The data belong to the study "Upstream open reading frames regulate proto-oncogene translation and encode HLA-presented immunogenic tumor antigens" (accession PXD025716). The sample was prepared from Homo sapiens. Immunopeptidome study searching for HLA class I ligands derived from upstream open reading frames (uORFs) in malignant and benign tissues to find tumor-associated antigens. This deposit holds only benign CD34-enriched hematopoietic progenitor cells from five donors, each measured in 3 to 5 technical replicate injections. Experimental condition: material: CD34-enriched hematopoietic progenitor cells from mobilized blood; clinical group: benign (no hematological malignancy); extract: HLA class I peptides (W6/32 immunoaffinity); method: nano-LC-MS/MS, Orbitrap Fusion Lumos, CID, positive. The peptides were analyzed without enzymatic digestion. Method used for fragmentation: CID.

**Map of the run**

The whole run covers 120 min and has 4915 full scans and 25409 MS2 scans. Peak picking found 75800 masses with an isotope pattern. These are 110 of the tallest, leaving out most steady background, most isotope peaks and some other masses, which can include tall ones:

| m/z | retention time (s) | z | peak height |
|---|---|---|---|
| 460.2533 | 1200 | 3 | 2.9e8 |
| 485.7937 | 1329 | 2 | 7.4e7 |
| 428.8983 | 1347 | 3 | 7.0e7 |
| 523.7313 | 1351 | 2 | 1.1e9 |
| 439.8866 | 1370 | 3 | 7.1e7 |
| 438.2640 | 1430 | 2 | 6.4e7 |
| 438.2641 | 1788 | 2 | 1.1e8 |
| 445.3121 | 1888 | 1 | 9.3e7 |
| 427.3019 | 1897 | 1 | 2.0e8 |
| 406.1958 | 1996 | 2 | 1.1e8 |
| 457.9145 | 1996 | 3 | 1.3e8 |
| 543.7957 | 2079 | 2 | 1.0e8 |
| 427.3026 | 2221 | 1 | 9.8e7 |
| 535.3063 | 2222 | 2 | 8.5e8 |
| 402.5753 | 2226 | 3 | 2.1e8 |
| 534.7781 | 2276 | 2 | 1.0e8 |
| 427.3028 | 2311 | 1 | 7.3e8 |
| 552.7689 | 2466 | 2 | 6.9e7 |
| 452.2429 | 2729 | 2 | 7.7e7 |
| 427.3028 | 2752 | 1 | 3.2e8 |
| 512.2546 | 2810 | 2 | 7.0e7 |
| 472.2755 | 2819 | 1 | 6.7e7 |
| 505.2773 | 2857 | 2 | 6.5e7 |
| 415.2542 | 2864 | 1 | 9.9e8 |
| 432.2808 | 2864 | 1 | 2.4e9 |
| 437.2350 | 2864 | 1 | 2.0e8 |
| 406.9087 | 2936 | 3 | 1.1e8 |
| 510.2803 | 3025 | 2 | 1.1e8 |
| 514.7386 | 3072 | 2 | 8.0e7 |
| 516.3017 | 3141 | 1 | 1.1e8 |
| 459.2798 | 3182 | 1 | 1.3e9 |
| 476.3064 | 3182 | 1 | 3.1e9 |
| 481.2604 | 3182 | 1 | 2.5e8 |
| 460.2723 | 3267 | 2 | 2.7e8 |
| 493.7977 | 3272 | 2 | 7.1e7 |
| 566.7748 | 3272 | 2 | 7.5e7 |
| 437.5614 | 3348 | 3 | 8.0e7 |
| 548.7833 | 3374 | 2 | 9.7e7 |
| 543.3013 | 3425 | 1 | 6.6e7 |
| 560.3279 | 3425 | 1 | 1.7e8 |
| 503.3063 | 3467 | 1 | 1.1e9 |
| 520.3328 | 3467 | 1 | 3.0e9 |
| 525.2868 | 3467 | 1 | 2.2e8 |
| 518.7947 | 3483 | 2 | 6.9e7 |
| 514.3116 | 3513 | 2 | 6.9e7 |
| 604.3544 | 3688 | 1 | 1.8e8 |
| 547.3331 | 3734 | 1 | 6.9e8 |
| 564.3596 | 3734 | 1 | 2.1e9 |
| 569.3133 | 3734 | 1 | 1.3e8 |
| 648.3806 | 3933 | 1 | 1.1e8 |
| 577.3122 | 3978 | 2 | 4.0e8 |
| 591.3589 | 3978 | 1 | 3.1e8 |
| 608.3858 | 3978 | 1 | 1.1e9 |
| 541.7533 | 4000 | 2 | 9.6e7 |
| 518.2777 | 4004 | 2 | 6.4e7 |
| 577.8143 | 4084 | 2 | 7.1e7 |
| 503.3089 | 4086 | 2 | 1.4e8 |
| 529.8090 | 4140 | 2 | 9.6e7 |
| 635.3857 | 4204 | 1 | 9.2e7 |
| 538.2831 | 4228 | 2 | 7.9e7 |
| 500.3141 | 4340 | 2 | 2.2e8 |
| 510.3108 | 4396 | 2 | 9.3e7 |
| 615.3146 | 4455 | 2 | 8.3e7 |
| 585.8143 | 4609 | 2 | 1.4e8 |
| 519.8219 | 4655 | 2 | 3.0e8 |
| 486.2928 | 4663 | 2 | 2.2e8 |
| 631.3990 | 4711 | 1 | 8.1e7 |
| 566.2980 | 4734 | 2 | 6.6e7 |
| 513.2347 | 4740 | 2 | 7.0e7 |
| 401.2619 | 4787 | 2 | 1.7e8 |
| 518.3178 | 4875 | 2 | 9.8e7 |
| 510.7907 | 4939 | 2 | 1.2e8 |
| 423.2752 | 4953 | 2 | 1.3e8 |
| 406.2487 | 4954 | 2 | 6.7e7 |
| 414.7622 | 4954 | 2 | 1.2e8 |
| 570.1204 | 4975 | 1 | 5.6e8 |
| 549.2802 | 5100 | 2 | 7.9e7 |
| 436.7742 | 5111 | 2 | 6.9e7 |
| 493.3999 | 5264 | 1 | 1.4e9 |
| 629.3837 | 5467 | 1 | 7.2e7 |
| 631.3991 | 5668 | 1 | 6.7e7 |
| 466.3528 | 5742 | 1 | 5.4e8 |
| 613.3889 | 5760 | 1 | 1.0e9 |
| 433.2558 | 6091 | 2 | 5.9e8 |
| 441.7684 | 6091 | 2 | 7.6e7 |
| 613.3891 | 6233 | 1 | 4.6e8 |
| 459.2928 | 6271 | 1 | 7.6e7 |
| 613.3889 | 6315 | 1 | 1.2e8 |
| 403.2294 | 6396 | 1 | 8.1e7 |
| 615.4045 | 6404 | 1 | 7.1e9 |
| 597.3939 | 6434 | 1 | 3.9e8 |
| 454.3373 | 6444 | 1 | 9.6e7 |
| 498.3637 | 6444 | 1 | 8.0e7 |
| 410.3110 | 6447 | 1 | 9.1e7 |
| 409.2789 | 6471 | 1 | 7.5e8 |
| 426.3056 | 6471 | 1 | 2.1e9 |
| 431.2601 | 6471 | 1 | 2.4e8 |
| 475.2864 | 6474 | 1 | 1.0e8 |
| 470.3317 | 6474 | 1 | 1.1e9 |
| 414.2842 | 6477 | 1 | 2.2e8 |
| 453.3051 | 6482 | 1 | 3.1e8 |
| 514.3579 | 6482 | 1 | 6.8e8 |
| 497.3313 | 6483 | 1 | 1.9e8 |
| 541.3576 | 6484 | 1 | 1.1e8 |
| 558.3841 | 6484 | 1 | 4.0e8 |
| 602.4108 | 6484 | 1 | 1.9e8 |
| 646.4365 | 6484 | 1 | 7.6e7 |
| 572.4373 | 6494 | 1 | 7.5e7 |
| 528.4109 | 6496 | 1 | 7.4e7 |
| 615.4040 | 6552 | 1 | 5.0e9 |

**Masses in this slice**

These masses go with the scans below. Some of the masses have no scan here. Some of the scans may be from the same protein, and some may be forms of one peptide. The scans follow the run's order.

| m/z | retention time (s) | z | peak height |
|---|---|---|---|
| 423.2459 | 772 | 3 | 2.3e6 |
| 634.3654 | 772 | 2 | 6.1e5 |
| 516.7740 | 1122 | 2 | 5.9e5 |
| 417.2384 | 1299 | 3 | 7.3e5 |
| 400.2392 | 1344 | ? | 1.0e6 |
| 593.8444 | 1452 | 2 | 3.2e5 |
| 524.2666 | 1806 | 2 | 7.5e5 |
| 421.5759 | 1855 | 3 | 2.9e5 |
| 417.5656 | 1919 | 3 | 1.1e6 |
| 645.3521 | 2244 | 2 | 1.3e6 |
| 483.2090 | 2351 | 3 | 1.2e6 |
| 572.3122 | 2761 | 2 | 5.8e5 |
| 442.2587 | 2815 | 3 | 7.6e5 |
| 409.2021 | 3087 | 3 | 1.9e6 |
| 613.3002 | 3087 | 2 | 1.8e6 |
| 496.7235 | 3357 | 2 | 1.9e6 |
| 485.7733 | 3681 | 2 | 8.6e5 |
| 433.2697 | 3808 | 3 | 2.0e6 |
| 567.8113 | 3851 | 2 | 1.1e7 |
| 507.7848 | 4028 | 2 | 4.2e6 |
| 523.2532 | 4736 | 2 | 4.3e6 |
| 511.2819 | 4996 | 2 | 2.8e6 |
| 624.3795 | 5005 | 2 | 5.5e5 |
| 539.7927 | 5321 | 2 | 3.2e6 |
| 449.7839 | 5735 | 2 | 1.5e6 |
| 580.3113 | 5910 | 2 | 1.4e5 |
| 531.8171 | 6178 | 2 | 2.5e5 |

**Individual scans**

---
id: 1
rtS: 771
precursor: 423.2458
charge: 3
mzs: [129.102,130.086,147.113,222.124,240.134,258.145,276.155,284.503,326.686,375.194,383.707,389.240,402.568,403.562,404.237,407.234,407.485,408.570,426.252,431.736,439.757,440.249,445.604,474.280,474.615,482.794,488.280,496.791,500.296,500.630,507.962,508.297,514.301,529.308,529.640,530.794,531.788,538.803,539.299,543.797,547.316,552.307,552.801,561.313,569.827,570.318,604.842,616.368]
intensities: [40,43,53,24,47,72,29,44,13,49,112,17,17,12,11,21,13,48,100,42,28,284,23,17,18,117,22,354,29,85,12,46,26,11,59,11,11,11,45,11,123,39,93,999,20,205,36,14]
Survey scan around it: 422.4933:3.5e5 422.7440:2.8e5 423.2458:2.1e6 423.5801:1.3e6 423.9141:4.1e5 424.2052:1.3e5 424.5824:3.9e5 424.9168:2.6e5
Explained peaks: {"y(1)-H2O": 129.10, "y(1)-NH3": 130.09, "y(1)": 147.11, "y(2)-H2O": 258.15, "y(2)": 276.16, "b(5)++": 326.69, "b(6)-NH3++": 375.19, "b(6)++": 383.71, "y(3)": 389.24, "b(7)-NH3++": 431.74, "b(7)++": 440.25, "b(8)-NH3++": 488.28, "b(8)++": 496.79, "b(9)-H2O++": 552.31, "b(9)-NH3++": 552.80, "b(9)++": 561.31, "y(5)": 616.37}
Proposed peptide: RRTTHNIIEK
Confidence in the match: 0.99
Lower-ranked matches: none in contention

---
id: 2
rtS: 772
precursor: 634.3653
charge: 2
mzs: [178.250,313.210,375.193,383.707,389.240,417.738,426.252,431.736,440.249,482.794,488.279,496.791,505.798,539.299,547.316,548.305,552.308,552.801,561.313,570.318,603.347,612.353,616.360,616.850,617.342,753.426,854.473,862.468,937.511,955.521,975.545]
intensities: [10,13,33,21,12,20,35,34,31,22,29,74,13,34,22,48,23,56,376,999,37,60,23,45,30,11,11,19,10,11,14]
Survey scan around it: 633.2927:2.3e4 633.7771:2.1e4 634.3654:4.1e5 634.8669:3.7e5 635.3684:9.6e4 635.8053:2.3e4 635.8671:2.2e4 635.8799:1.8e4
The same neutral mass as scan 1, at another charge and at about the same time. Shared peaks include that scan's b(6)++, b(7)++, b(8)++, b(9)++ and y(3).
Explained peaks: {"b(2)": 313.21, "b(6)-NH3++": 375.19, "b(6)++": 383.71, "y(3)": 389.24, "b(7)-NH3++": 431.74, "b(7)++": 440.25, "b(8)-NH3++": 488.28, "b(8)++": 496.79, "b(9)-H2O++": 552.31, "b(9)-NH3++": 552.80, "b(9)++": 561.31, "y(6)": 753.43, "y(7)": 854.47, "b(7)-NH3": 862.47, "y(8)-H2O": 937.51, "y(8)": 955.52, "b(8)-NH3": 975.55}
Proposed peptide: RRTTHNIIEK
Confidence in the match: 0.99
Lower-ranked matches: none in contention

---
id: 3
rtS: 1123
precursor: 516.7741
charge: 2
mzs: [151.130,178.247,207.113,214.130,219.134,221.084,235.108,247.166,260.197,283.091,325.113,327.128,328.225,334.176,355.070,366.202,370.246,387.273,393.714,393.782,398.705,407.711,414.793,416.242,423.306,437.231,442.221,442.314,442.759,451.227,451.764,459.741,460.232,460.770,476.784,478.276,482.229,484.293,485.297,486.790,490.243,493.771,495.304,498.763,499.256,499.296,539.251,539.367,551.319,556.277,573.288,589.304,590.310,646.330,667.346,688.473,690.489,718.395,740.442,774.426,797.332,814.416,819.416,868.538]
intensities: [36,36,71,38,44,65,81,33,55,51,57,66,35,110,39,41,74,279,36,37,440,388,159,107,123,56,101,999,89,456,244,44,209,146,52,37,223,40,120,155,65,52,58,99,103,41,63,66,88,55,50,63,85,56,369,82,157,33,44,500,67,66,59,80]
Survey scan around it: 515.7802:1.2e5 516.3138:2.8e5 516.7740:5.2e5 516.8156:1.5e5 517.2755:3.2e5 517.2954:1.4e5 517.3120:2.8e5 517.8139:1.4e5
Explained peaks: {"b(2)": 214.13, "y(2)": 219.13, "b(6)++": 334.18, "y(3)": 366.20, "b(7)-H2O++": 398.71, "b(7)++": 407.71, "b(8)-H2O++": 442.22, "b(8)++": 451.23, "b(4)": 482.23, "b(5)": 539.25, "y(5)": 551.32, "b(6)": 667.35, "b(7)": 814.42, "y(7)": 819.42}
Proposed peptide: GRMHGKFSL
Confidence in the match: 0.99
Lower-ranked matches: none in contention

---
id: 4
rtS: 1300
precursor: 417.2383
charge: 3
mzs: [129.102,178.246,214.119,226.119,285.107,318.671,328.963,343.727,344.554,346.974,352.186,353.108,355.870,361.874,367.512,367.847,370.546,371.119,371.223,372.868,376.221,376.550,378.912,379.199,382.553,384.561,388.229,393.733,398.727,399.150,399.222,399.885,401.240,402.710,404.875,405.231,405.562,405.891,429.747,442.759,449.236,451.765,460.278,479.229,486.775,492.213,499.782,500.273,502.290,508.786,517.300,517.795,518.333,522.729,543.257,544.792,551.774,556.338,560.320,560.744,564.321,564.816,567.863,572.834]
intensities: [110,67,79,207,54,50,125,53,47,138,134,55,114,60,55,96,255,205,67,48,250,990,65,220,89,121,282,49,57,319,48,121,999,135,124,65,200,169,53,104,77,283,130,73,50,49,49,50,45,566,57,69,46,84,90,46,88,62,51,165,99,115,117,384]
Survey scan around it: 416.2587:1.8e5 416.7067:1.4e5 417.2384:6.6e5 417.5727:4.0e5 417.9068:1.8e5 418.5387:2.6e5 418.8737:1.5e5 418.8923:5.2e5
Explained peaks: {"b(5)++": 343.73, "b(6)++": 401.24, "b(7)-H2O++": 442.76, "y(4)": 449.24, "b(7)++": 451.77, "b(3)": 460.28, "b(8)-H2O++": 499.78, "b(8)-NH3++": 500.27, "b(8)++": 508.79, "b(4)-NH3": 556.34, "b(9)-NH3++": 564.32, "b(9)++": 572.83}
Proposed peptide: RRFLLDTNKS
Confidence in the match: 0.99
Lower-ranked matches: none in contention

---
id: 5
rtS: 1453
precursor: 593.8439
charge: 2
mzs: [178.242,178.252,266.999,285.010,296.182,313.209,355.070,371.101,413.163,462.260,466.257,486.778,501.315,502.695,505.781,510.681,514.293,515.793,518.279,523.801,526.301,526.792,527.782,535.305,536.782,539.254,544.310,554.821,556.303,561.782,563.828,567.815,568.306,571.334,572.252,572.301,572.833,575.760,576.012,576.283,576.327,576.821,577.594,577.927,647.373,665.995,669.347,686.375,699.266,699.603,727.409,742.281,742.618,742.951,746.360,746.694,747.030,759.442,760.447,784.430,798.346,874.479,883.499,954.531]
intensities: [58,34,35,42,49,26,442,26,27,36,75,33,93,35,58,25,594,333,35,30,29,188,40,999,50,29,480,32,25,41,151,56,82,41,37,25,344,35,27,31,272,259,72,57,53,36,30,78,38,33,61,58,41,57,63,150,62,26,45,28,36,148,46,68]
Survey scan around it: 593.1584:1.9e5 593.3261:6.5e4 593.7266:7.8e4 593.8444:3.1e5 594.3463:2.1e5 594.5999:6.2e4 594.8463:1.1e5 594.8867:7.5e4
Explained peaks: {"b(2)-NH3": 296.18, "b(2)": 313.21, "y(4)": 501.32, "y(8)++": 515.79, "b(8)-H2O++": 526.30, "b(8)-NH3++": 526.79, "b(8)++": 535.31, "b(5)-NH3": 669.35, "b(5)": 686.38, "y(6)": 727.41, "y(7)": 874.48}
Proposed peptide: RRFPEQVRV
Confidence in the match: 0.99
Lower-ranked matches: none in contention

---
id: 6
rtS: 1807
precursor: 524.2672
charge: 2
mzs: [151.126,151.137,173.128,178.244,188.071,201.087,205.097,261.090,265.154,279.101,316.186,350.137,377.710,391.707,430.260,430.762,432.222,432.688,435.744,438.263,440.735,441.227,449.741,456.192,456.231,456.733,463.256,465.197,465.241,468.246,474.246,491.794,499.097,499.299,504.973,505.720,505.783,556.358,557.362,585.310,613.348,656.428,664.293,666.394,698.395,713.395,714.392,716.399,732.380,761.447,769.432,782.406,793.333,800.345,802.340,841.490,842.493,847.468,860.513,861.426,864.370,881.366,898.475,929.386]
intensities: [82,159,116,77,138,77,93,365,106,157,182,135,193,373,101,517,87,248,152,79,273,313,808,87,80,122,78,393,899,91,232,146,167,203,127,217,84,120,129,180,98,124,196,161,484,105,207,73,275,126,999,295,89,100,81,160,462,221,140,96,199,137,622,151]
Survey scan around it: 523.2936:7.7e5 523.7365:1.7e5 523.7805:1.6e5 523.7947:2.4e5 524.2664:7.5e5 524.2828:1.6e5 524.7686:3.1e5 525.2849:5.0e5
Explained peaks: {"y(2)-H2O": 261.09, "y(2)": 279.10, "y(3)": 350.14, "b(8)-H2O++": 440.74, "b(8)-NH3++": 441.23, "b(8)++": 449.74, "b(5)": 585.31, "b(6)": 698.40, "b(7)": 769.43, "y(7)": 861.43, "b(8)": 898.48}
Proposed peptide: SVRQNLAEM
Confidence in the match: 0.99
Lower-ranked matches: none in contention

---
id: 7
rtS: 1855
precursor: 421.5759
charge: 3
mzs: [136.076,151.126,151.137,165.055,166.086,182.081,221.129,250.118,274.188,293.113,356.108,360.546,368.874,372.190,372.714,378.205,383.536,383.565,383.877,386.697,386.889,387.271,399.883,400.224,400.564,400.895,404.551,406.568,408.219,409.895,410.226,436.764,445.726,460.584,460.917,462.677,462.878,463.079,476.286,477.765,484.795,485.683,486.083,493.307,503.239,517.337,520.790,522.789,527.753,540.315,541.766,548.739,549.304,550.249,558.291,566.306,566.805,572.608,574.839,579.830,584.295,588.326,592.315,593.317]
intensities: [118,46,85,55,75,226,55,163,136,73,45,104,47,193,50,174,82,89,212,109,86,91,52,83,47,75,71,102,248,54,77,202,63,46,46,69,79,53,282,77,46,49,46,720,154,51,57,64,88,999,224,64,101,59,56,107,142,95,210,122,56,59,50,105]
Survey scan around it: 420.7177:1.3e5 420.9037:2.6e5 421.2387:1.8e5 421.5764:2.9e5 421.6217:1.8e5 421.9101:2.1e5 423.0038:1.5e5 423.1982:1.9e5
Explained peaks: {"imm Y": 136.08, "a(2)": 250.12, "y(5)++": 372.71, "y(8)+++": 383.57, "y(6)++": 436.76, "y(7)-NH3++": 484.80, "y(7)++": 493.31, "y(8)++": 574.84, "y(4)": 588.33}
Proposed peptide: NYIKRNWRI
Confidence in the match: 0.99
Lower-ranked matches: none in contention

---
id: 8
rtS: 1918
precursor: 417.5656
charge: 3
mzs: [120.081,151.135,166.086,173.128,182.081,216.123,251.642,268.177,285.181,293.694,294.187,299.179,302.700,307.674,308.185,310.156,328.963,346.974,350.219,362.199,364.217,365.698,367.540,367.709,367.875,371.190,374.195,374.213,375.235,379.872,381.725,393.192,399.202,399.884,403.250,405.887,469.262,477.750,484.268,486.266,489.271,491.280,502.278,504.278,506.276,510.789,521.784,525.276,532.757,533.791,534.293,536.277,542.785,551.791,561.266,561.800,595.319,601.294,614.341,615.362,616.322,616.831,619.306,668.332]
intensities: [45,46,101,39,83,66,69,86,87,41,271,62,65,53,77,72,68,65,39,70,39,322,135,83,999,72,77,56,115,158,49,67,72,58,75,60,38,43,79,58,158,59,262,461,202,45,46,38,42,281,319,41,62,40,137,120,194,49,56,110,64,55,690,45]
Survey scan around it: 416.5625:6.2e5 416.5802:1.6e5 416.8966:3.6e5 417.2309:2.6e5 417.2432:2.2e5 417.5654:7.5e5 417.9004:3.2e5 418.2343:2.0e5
Explained peaks: {"imm F": 120.08, "b(4)-NH3++": 251.64, "b(2)-NH3": 268.18, "b(5)-NH3++": 308.19, "y(5)++": 310.16, "b(6)-NH3++": 365.70, "b(6)++": 374.21, "y(3)": 375.24, "y(4)-H2O": 486.27, "b(4)-NH3": 502.28, "y(4)": 504.28, "b(9)-NH3++": 551.79, "y(9)++": 561.80, "y(5)-H2O": 601.29, "b(5)-NH3": 615.36, "y(5)": 619.31}
Proposed peptide: KRFSLDERSL
Confidence in the match: 0.90
Lower-ranked matches: none in contention

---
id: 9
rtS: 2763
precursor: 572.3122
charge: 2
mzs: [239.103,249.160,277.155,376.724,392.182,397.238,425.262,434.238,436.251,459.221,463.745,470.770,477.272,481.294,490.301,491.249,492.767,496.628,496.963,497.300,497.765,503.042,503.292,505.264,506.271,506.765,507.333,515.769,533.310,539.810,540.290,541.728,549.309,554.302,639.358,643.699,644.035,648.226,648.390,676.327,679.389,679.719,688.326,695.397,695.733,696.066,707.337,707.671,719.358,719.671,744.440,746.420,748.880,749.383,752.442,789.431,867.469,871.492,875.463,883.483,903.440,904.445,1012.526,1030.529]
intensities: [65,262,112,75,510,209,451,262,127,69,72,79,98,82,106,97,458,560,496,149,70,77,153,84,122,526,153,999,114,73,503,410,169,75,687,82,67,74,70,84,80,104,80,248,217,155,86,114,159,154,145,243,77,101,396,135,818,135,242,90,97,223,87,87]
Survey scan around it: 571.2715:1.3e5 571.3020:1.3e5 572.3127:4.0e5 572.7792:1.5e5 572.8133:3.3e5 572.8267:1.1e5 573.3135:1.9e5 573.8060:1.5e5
Explained peaks: {"a(2)": 249.16, "b(2)": 277.16, "y(6)++": 376.72, "b(3)": 392.18, "y(3)": 425.26, "y(7)++": 434.24, "a(4)": 477.27, "internal YDLV": 491.25, "b(4)": 505.26, "b(8)++": 506.77, "y(8)++": 515.77, "y(4)": 540.29, "y(5)": 639.36, "b(6)": 719.36, "y(6)": 752.44, "y(7)": 867.47, "b(7)": 875.46, "b(8)": 1012.53, "y(8)": 1030.53}
Proposed peptide: IYDLVDRHL
Confidence in the match: 0.99
Lower-ranked matches: none in contention

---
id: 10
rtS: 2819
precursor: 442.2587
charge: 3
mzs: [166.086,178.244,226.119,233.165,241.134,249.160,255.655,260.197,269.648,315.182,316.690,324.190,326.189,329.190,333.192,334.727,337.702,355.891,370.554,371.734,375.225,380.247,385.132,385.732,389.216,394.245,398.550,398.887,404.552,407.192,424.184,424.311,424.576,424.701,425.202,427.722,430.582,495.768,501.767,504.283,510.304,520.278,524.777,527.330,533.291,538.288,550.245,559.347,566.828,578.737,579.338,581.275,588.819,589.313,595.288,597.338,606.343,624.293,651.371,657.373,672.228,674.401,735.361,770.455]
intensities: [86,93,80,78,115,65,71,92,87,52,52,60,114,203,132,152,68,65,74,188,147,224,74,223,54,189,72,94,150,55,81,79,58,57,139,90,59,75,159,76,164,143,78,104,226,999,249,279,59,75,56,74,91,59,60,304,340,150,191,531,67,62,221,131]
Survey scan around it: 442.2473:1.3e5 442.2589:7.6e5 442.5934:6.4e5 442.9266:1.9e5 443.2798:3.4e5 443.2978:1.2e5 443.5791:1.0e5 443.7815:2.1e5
Explained peaks: {"b(4)-NH3++": 255.66, "y(2)": 260.20, "y(4)++": 269.65, "y(5)++": 326.19, "b(5)-NH3++": 329.19, "b(5)++": 337.70, "y(3)": 375.23, "b(6)-NH3++": 385.73, "b(6)++": 394.25, "internal YDK": 407.19, "b(4)-NH3": 510.30, "y(4)-H2O": 520.28, "b(8)-NH3++": 524.78, "b(4)": 527.33, "b(8)++": 533.29, "y(4)": 538.29, "b(9)-NH3++": 588.82, "b(9)++": 597.34, "y(5)": 651.37, "b(5)-NH3": 657.37, "b(5)": 674.40, "b(6)-NH3": 770.46}
Proposed peptide: KRLEFLYDKL
Confidence in the match: 0.99
Lower-ranked matches: none in contention

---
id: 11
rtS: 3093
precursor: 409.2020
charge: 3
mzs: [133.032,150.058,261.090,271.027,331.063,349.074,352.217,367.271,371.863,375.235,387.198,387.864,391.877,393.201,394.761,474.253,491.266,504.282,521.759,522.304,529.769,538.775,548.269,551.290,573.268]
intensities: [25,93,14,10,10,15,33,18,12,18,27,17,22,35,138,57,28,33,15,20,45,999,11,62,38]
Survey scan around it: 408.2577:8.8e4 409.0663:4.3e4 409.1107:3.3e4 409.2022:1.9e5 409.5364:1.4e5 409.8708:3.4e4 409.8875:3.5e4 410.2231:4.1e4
Explained peaks: {"y(1)": 150.06, "y(2)-H2O": 261.09, "b(7)++": 474.25, "internal EKVF": 504.28, "b(8)-H2O++": 529.77, "b(8)++": 538.78, "b(4)": 573.27}
Proposed peptide: KEWEKVFEM
Confidence in the match: 0.90
Lower-ranked matches: none in contention

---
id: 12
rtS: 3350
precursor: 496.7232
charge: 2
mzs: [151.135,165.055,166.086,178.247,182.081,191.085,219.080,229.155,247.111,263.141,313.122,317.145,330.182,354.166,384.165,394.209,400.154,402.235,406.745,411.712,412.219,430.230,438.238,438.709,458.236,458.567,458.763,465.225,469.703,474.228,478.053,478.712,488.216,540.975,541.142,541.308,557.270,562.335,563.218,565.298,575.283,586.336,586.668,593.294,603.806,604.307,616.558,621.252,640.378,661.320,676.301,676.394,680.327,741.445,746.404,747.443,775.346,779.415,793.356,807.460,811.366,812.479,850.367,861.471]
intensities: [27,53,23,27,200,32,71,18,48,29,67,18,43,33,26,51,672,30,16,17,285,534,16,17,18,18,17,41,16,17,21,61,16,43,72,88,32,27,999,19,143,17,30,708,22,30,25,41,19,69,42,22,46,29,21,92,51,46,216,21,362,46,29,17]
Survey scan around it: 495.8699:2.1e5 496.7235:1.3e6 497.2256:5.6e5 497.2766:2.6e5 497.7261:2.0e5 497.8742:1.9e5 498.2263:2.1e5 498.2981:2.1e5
Explained peaks: {"y(1)": 182.08, "internal SM-CO": 191.09, "internal SM": 219.08, "y(2)": 313.12, "b(4)": 317.15, "y(3)": 400.15, "a(5)": 402.24, "b(5)-H2O": 412.22, "b(5)": 430.23, "y(4)": 563.22, "a(6)": 565.30, "b(6)-H2O": 575.28, "b(6)": 593.29, "y(5)": 676.30, "b(7)": 680.33, "b(8)-H2O": 793.36, "b(8)": 811.37, "y(7)": 850.37}
Proposed peptide: AASSIYSMY
Confidence in the match: 0.99
Lower-ranked matches: none in contention

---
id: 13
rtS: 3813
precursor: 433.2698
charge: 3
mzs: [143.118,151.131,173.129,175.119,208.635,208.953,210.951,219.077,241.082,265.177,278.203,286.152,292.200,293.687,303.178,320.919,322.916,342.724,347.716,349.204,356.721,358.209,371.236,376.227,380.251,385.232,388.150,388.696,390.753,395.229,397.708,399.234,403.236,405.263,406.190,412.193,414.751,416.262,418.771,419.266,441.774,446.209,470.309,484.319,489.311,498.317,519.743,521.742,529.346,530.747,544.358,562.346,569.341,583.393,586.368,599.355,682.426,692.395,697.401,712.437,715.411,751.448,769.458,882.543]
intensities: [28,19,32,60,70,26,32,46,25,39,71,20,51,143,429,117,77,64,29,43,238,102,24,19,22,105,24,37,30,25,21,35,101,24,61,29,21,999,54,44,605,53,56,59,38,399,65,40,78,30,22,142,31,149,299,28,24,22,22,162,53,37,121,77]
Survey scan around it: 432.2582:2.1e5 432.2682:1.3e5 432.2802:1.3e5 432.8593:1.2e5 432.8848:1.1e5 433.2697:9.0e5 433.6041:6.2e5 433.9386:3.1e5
Explained peaks: {"y(1)": 175.12, "y(3)++": 208.64, "y(4)++": 265.18, "y(2)-NH3": 286.15, "b(5)++": 292.20, "y(5)++": 293.69, "y(2)": 303.18, "b(6)-H2O++": 347.72, "y(6)-H2O++": 349.20, "b(6)++": 356.72, "y(6)++": 358.21, "b(7)-H2O++": 376.23, "b(7)++": 385.23, "y(3)-NH3": 399.23, "y(7)++": 414.75, "y(3)": 416.26, "b(8)++": 441.77, "b(4)": 470.31, "b(9)-H2O++": 489.31, "b(9)++": 498.32, "y(4)": 529.35, "b(10)++": 562.35, "y(5)-NH3": 569.34, "b(5)": 583.39, "y(5)": 586.37, "y(6)-H2O": 697.40, "b(6)": 712.44, "y(6)": 715.41, "b(7)-H2O": 751.45, "b(7)": 769.46, "b(8)": 882.54}
Proposed peptide: LRSLLEGLLQR
Confidence in the match: 0.99
Lower-ranked matches: none in contention

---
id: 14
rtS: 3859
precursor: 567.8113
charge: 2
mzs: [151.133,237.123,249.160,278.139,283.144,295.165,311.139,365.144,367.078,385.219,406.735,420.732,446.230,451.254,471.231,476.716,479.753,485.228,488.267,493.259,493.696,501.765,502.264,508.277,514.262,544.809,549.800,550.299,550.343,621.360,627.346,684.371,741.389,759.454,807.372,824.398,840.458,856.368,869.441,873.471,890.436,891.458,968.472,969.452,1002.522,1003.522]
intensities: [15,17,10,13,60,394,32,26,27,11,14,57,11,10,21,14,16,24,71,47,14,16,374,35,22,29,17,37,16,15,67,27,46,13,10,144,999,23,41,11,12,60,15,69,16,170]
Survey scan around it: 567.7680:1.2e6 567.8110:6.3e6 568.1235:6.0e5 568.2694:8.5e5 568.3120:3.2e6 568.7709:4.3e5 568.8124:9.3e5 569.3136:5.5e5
Explained peaks: {"y(2)": 295.17, "b(3)": 385.22, "b(8)++": 420.73, "y(4)": 451.25, "b(9)-H2O++": 493.26, "b(9)++": 502.26, "y(5)": 508.28, "b(4)": 514.26, "y(6)": 621.36, "b(5)": 627.35, "b(6)": 684.37, "b(7)": 741.39, "b(8)": 840.46, "b(9)": 1003.52}
Proposed peptide: RLDELGGVYL
Confidence in the match: 0.99
Lower-ranked matches: none in contention

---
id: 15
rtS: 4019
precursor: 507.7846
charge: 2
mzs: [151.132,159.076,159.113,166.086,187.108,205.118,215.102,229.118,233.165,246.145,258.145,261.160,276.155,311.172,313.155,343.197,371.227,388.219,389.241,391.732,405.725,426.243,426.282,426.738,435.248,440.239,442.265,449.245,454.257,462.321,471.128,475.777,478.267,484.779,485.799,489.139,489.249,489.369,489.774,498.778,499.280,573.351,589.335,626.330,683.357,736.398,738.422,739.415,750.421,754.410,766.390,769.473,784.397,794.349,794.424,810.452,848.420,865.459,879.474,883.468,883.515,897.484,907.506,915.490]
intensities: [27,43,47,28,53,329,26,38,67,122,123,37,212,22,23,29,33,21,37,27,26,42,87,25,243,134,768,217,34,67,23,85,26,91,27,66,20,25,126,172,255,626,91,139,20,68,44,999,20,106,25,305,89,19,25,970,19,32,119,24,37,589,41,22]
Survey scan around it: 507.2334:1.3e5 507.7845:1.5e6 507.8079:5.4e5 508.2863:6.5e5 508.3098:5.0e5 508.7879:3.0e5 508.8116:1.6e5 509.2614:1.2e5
Explained peaks: {"internal AS": 159.08, "y(2)-H2O": 187.11, "y(2)": 205.12, "internal LD": 229.12, "a(2)": 233.17, "y(3)-H2O": 258.15, "b(2)": 261.16, "y(3)": 276.16, "y(4)-H2O": 371.23, "y(4)": 389.24, "b(7)++": 405.73, "b(8)-H2O++": 440.24, "b(8)++": 449.25, "precursor-H2O++": 498.78, "b(5)": 626.33, "y(7)-H2O": 736.40, "b(6)": 739.42, "y(7)": 754.41, "b(7)": 810.45, "b(8)-H2O": 879.47, "b(8)": 897.48}
Proposed peptide: FLDHIIASV
Confidence in the match: 0.99
Lower-ranked matches: none in contention
Probable second peptide in the scan: GRVLFPVNL, charge 2, m/z 507.81; its peaks: y(2) 246.15, b(4) 426.28, y(4) 442.27, b(5) 573.35, y(5) 589.34, b(7) 769.47, b(8) 883.52

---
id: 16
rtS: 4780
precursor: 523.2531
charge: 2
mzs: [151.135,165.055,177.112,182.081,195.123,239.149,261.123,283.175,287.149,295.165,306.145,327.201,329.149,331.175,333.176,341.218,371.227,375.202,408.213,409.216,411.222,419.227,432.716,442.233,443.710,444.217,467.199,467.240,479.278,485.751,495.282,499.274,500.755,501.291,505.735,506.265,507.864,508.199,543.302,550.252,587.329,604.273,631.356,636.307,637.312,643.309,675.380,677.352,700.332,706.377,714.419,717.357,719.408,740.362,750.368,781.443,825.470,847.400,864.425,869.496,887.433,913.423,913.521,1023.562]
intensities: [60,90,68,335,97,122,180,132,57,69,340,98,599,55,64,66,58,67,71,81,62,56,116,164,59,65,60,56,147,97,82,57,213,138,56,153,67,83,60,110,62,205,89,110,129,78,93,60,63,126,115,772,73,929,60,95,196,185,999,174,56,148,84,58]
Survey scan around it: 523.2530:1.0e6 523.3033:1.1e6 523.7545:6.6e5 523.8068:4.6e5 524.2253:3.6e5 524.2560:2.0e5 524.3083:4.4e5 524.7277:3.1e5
Explained peaks: {"y(1)": 182.08, "b(3)": 306.15, "y(2)": 329.15, "internal NIF": 375.20, "y(3)": 442.23, "b(6)": 604.27, "y(5)": 643.31, "b(7)-NH3": 700.33, "b(7)": 717.36, "y(6)": 740.36, "b(8)-NH3": 847.40, "b(8)": 864.43, "y(7)": 887.43}
Proposed peptide: SAFPSNIFY
Confidence in the match: 0.99
Lower-ranked matches: none in contention

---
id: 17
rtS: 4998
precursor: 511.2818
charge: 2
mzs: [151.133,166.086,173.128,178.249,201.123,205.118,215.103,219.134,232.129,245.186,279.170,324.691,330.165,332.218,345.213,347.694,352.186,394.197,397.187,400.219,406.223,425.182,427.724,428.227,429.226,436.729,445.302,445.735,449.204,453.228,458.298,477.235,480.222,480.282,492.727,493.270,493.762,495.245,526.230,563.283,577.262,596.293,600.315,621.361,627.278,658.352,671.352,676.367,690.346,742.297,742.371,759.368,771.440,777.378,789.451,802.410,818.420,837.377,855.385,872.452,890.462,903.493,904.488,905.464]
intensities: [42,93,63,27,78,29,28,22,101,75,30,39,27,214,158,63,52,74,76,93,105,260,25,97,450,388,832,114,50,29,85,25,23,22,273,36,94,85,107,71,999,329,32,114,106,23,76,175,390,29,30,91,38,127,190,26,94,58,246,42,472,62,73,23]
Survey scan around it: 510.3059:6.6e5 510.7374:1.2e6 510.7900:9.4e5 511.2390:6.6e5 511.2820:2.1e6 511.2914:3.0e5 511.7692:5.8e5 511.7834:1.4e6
Explained peaks: {"y(2)": 245.19, "y(3)": 332.22, "y(4)": 445.30, "internal DGYL": 449.20, "b(5)": 577.26, "b(6)": 690.35, "b(7)-H2O": 759.37, "b(7)": 777.38, "b(8)-H2O": 872.45, "b(8)": 890.46}
Proposed peptide: IQDGYLSLL
Confidence in the match: 0.95
Lower-ranked matches: none in contention
Probable second peptide in the scan: SLAQYLINV, charge 2, m/z 510.79; its peaks: b(2) 201.12, y(2) 232.13, y(3) 345.21, b(4) 400.22, y(4) 458.30, b(5) 563.28, y(5) 621.36, b(6) 676.37, b(7) 789.45, b(8) 903.49

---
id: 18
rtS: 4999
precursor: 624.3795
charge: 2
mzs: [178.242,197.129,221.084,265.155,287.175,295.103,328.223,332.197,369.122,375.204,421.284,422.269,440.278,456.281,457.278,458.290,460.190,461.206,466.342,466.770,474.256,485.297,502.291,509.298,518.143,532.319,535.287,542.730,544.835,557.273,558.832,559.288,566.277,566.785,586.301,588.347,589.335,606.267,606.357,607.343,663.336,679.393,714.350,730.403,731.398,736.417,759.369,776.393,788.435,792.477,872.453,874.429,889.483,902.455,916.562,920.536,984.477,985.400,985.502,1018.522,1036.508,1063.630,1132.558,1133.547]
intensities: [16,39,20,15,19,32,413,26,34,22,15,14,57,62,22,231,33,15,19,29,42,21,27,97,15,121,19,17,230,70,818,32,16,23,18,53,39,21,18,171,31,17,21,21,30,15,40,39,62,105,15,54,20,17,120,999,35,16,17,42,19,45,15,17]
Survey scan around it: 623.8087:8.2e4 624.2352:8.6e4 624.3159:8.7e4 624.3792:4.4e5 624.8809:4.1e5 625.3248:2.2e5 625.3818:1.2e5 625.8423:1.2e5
Explained peaks: {"internal PV": 197.13, "y(3)": 328.22, "b(3)": 332.20, "y(4)": 456.28, "b(9)++": 509.30, "y(9)++": 532.32, "b(10)++": 558.83, "b(6)": 679.39, "b(7)": 792.48, "y(8)": 916.56, "b(8)": 920.54, "y(9)": 1063.63}
Proposed peptide: ALFPHLLQPVL
Confidence in the match: 0.99
Lower-ranked matches: none in contention

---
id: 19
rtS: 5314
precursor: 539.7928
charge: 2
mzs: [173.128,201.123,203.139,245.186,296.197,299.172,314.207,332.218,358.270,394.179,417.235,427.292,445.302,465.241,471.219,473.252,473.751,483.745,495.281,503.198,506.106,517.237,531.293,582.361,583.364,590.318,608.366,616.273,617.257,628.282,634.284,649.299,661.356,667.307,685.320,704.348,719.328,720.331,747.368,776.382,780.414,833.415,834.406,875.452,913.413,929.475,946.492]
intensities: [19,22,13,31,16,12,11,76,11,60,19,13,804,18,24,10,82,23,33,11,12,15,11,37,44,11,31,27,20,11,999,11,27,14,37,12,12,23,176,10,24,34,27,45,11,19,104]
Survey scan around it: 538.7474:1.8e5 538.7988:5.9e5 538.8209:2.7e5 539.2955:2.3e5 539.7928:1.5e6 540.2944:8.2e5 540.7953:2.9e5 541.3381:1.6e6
Against scan 17, the neutral mass is about 57.02 Da heavier. The peaks in common include that scan's y(2), y(3) and y(4). Shifted by that mass: that scan's b(5) to 634.28 (b(6) here), b(6) to 747.37 (b(7) here), b(7) to 834.41 (b(8) here).
Explained peaks: {"internal LS-CO": 173.13, "internal LS": 201.12, "y(2)": 245.19, "b(3)": 299.17, "y(3)-H2O": 314.21, "y(3)": 332.22, "y(4)-H2O": 427.29, "y(4)": 445.30, "b(5)": 471.22, "y(5)": 608.37, "b(6)-H2O": 616.27, "b(6)-NH3": 617.26, "b(6)": 634.28, "b(7)": 747.37, "y(7)": 780.41, "b(8)": 834.41, "b(9)-H2O": 929.48}
Proposed peptide: GIQDGYLSLL
Confidence in the match: 0.99
Lower-ranked matches: none in contention
Probable second peptide in the scan: TYSVSFPMF, charge 2, m/z 539.75; its peaks: y(3) 394.18, y(5) 628.28, b(6) 685.32, b(8) 913.41

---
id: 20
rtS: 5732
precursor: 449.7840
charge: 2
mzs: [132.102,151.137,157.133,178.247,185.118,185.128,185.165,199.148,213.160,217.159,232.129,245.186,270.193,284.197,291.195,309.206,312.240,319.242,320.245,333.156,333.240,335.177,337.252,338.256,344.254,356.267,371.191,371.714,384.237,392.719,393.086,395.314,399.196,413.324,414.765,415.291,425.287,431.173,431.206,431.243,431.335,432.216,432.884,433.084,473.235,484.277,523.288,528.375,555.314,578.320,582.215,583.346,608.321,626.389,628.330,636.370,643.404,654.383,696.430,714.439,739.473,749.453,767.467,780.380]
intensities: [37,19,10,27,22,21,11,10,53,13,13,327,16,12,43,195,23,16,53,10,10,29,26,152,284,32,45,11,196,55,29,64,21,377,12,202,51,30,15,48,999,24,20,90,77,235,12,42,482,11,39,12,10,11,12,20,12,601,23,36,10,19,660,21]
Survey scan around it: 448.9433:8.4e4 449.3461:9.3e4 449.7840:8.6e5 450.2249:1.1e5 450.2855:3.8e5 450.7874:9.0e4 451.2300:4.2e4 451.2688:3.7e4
Explained peaks: {"y(1)": 132.10, "a(2)": 157.13, "b(2)": 185.13, "internal VL-CO": 185.17, "internal VL": 213.16, "y(2)": 245.19, "internal LAV": 284.20, "y(3)": 344.25, "b(4)": 371.19, "y(4)": 415.29, "b(5)": 484.28, "y(5)": 528.38, "b(6)": 555.31, "a(7)": 626.39, "b(7)-H2O": 636.37, "y(6)": 643.40, "b(7)": 654.38, "y(7)-H2O": 696.43, "y(7)": 714.44, "a(8)": 739.47, "b(8)-H2O": 749.45, "b(8)": 767.47}
Proposed peptide: ALADLAVLL
Confidence in the match: 0.98
Lower-ranked matches: none in contention

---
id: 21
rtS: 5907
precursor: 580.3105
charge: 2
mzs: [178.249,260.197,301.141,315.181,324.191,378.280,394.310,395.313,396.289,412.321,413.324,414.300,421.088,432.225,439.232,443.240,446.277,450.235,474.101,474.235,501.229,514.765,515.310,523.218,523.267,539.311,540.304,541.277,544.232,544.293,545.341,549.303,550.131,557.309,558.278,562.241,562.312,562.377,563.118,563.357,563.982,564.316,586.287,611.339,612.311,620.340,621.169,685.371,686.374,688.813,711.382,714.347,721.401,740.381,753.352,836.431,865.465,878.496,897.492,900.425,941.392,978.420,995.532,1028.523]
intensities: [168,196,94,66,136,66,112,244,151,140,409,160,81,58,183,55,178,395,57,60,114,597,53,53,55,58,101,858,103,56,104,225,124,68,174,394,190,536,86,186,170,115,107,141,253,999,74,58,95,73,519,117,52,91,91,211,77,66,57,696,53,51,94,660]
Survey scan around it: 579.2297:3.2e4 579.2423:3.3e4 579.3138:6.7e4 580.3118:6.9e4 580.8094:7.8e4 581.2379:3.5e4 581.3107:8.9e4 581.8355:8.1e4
Explained peaks: {"y(2)": 260.20, "b(3)": 324.19, "internal QWK": 443.24, "y(3)": 446.28, "b(8)++": 514.77, "y(4)-NH3": 557.31, "b(5)": 586.29, "b(6)": 714.35, "y(5)": 721.40, "y(6)": 836.43, "b(7)": 900.43, "b(8)": 1028.52}
Proposed peptide: [-17.0265]-QLVDFQWKL
Confidence in the match: 0.99
Lower-ranked matches: none in contention
Probable second peptide in the scan: SWPGLAVGNLF, charge 2, m/z 580.81; its peaks: y(4) 450.24, b(5) 541.28, y(5) 549.30, b(6) 612.31, y(6) 620.34, b(7) 711.38, b(10) 995.53

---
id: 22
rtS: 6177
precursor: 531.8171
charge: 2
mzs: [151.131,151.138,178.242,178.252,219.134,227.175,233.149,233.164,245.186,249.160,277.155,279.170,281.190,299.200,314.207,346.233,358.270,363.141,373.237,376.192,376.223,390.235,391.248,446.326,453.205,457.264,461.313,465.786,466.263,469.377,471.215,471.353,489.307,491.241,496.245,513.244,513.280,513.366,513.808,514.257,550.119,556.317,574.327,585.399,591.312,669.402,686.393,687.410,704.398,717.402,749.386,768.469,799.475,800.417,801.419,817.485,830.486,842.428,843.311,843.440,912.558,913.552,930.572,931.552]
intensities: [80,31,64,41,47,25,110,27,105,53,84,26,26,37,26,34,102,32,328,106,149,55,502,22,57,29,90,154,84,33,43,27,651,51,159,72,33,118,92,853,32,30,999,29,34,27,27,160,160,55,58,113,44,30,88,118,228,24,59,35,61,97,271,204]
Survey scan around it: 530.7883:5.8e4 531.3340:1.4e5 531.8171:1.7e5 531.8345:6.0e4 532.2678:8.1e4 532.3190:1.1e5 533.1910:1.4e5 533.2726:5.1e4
Explained peaks: {"y(2)": 233.15, "a(2)": 249.16, "b(2)": 277.16, "y(3)": 346.23, "b(3)": 376.22, "a(4)": 461.31, "b(4)": 489.31, "y(5)-H2O": 556.32, "y(5)": 574.33, "y(6)-H2O": 669.40, "y(6)": 687.41, "b(6)": 717.40, "y(7)-H2O": 768.47, "b(7)": 830.49}
Proposed peptide: IYVLPMLTI
Confidence in the match: 0.99
Lower-ranked matches: none in contention

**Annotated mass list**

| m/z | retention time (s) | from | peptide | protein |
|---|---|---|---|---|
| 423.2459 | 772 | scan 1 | RRTTHNIIEK | SREBF2 |
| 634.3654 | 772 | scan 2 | RRTTHNIIEK | SREBF2 |
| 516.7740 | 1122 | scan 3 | GRMHGKFSL | KIF2C |
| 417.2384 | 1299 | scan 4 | RRFLLDTNKS | MCM6 |
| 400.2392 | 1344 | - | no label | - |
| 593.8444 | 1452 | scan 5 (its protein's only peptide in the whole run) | RRFPEQVRV | PGS1 (rests on one peptide) |
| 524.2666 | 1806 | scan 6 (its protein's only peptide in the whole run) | SVRQNLAEM | NOP16 (rests on one peptide) |
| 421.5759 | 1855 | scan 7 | NYIKRNWRI | CSE1L |
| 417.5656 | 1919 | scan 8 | KRFSLDERSL | KDM3B |
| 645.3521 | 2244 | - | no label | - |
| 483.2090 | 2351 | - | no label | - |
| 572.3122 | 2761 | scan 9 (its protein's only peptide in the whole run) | IYDLVDRHL | ING3 (rests on one peptide) |
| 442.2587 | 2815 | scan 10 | KRLEFLYDKL | SEC31A |
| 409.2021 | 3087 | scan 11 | KEWEKVFEM | MCM6 |
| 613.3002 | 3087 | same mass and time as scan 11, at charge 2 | KEWEKVFEM | MCM6 |
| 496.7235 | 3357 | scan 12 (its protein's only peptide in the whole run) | AASSIYSMY | TP53BP2 (rests on one peptide) |
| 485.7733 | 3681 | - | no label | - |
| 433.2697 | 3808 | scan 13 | LRSLLEGLLQR | GRK2 |
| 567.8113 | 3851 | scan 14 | RLDELGGVYL | RPN2 |
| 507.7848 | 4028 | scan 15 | FLDHIIASV | KDM3B |
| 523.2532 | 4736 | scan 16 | SAFPSNIFY | UPF1 |
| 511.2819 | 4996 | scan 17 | IQDGYLSLL | EIF5A (or a close relative) |
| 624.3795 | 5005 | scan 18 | ALFPHLLQPVL | CSE1L |
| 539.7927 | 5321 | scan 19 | GIQDGYLSLL | EIF5A (or a close relative) |
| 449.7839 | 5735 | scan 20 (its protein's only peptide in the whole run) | ALADLAVLL | LTB4R (rests on one peptide) |
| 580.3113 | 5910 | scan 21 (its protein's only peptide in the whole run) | [-17.0265]-QLVDFQWKL | COMMD6 (rests on one peptide) |
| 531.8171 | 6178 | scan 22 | IYVLPMLTI | LARS1 |

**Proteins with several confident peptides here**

- Scans 4 and 11: 2 peptides of DNA replication licensing factor MCM6 (MCM6, Q14566). These scans cover residues 189-198 and 332-340 of its 821 residues.
- Scans 7 and 18: 2 peptides of Exportin-2 (CSE1L, P55060). These scans cover residues 68-76 and 684-694 of its 971 residues.
- Scans 8 and 15: 2 peptides of Lysine-specific demethylase 3B (KDM3B, Q7LBC6). These scans cover residues 795-804 and 1335-1343 of its 1761 residues.
- Scans 17 and 19: 2 peptides of Eukaryotic translation initiation factor 5A-1 (EIF5A, P63241). These scans cover residues 93-102 of its 154 residues. Each could also come from a close relative.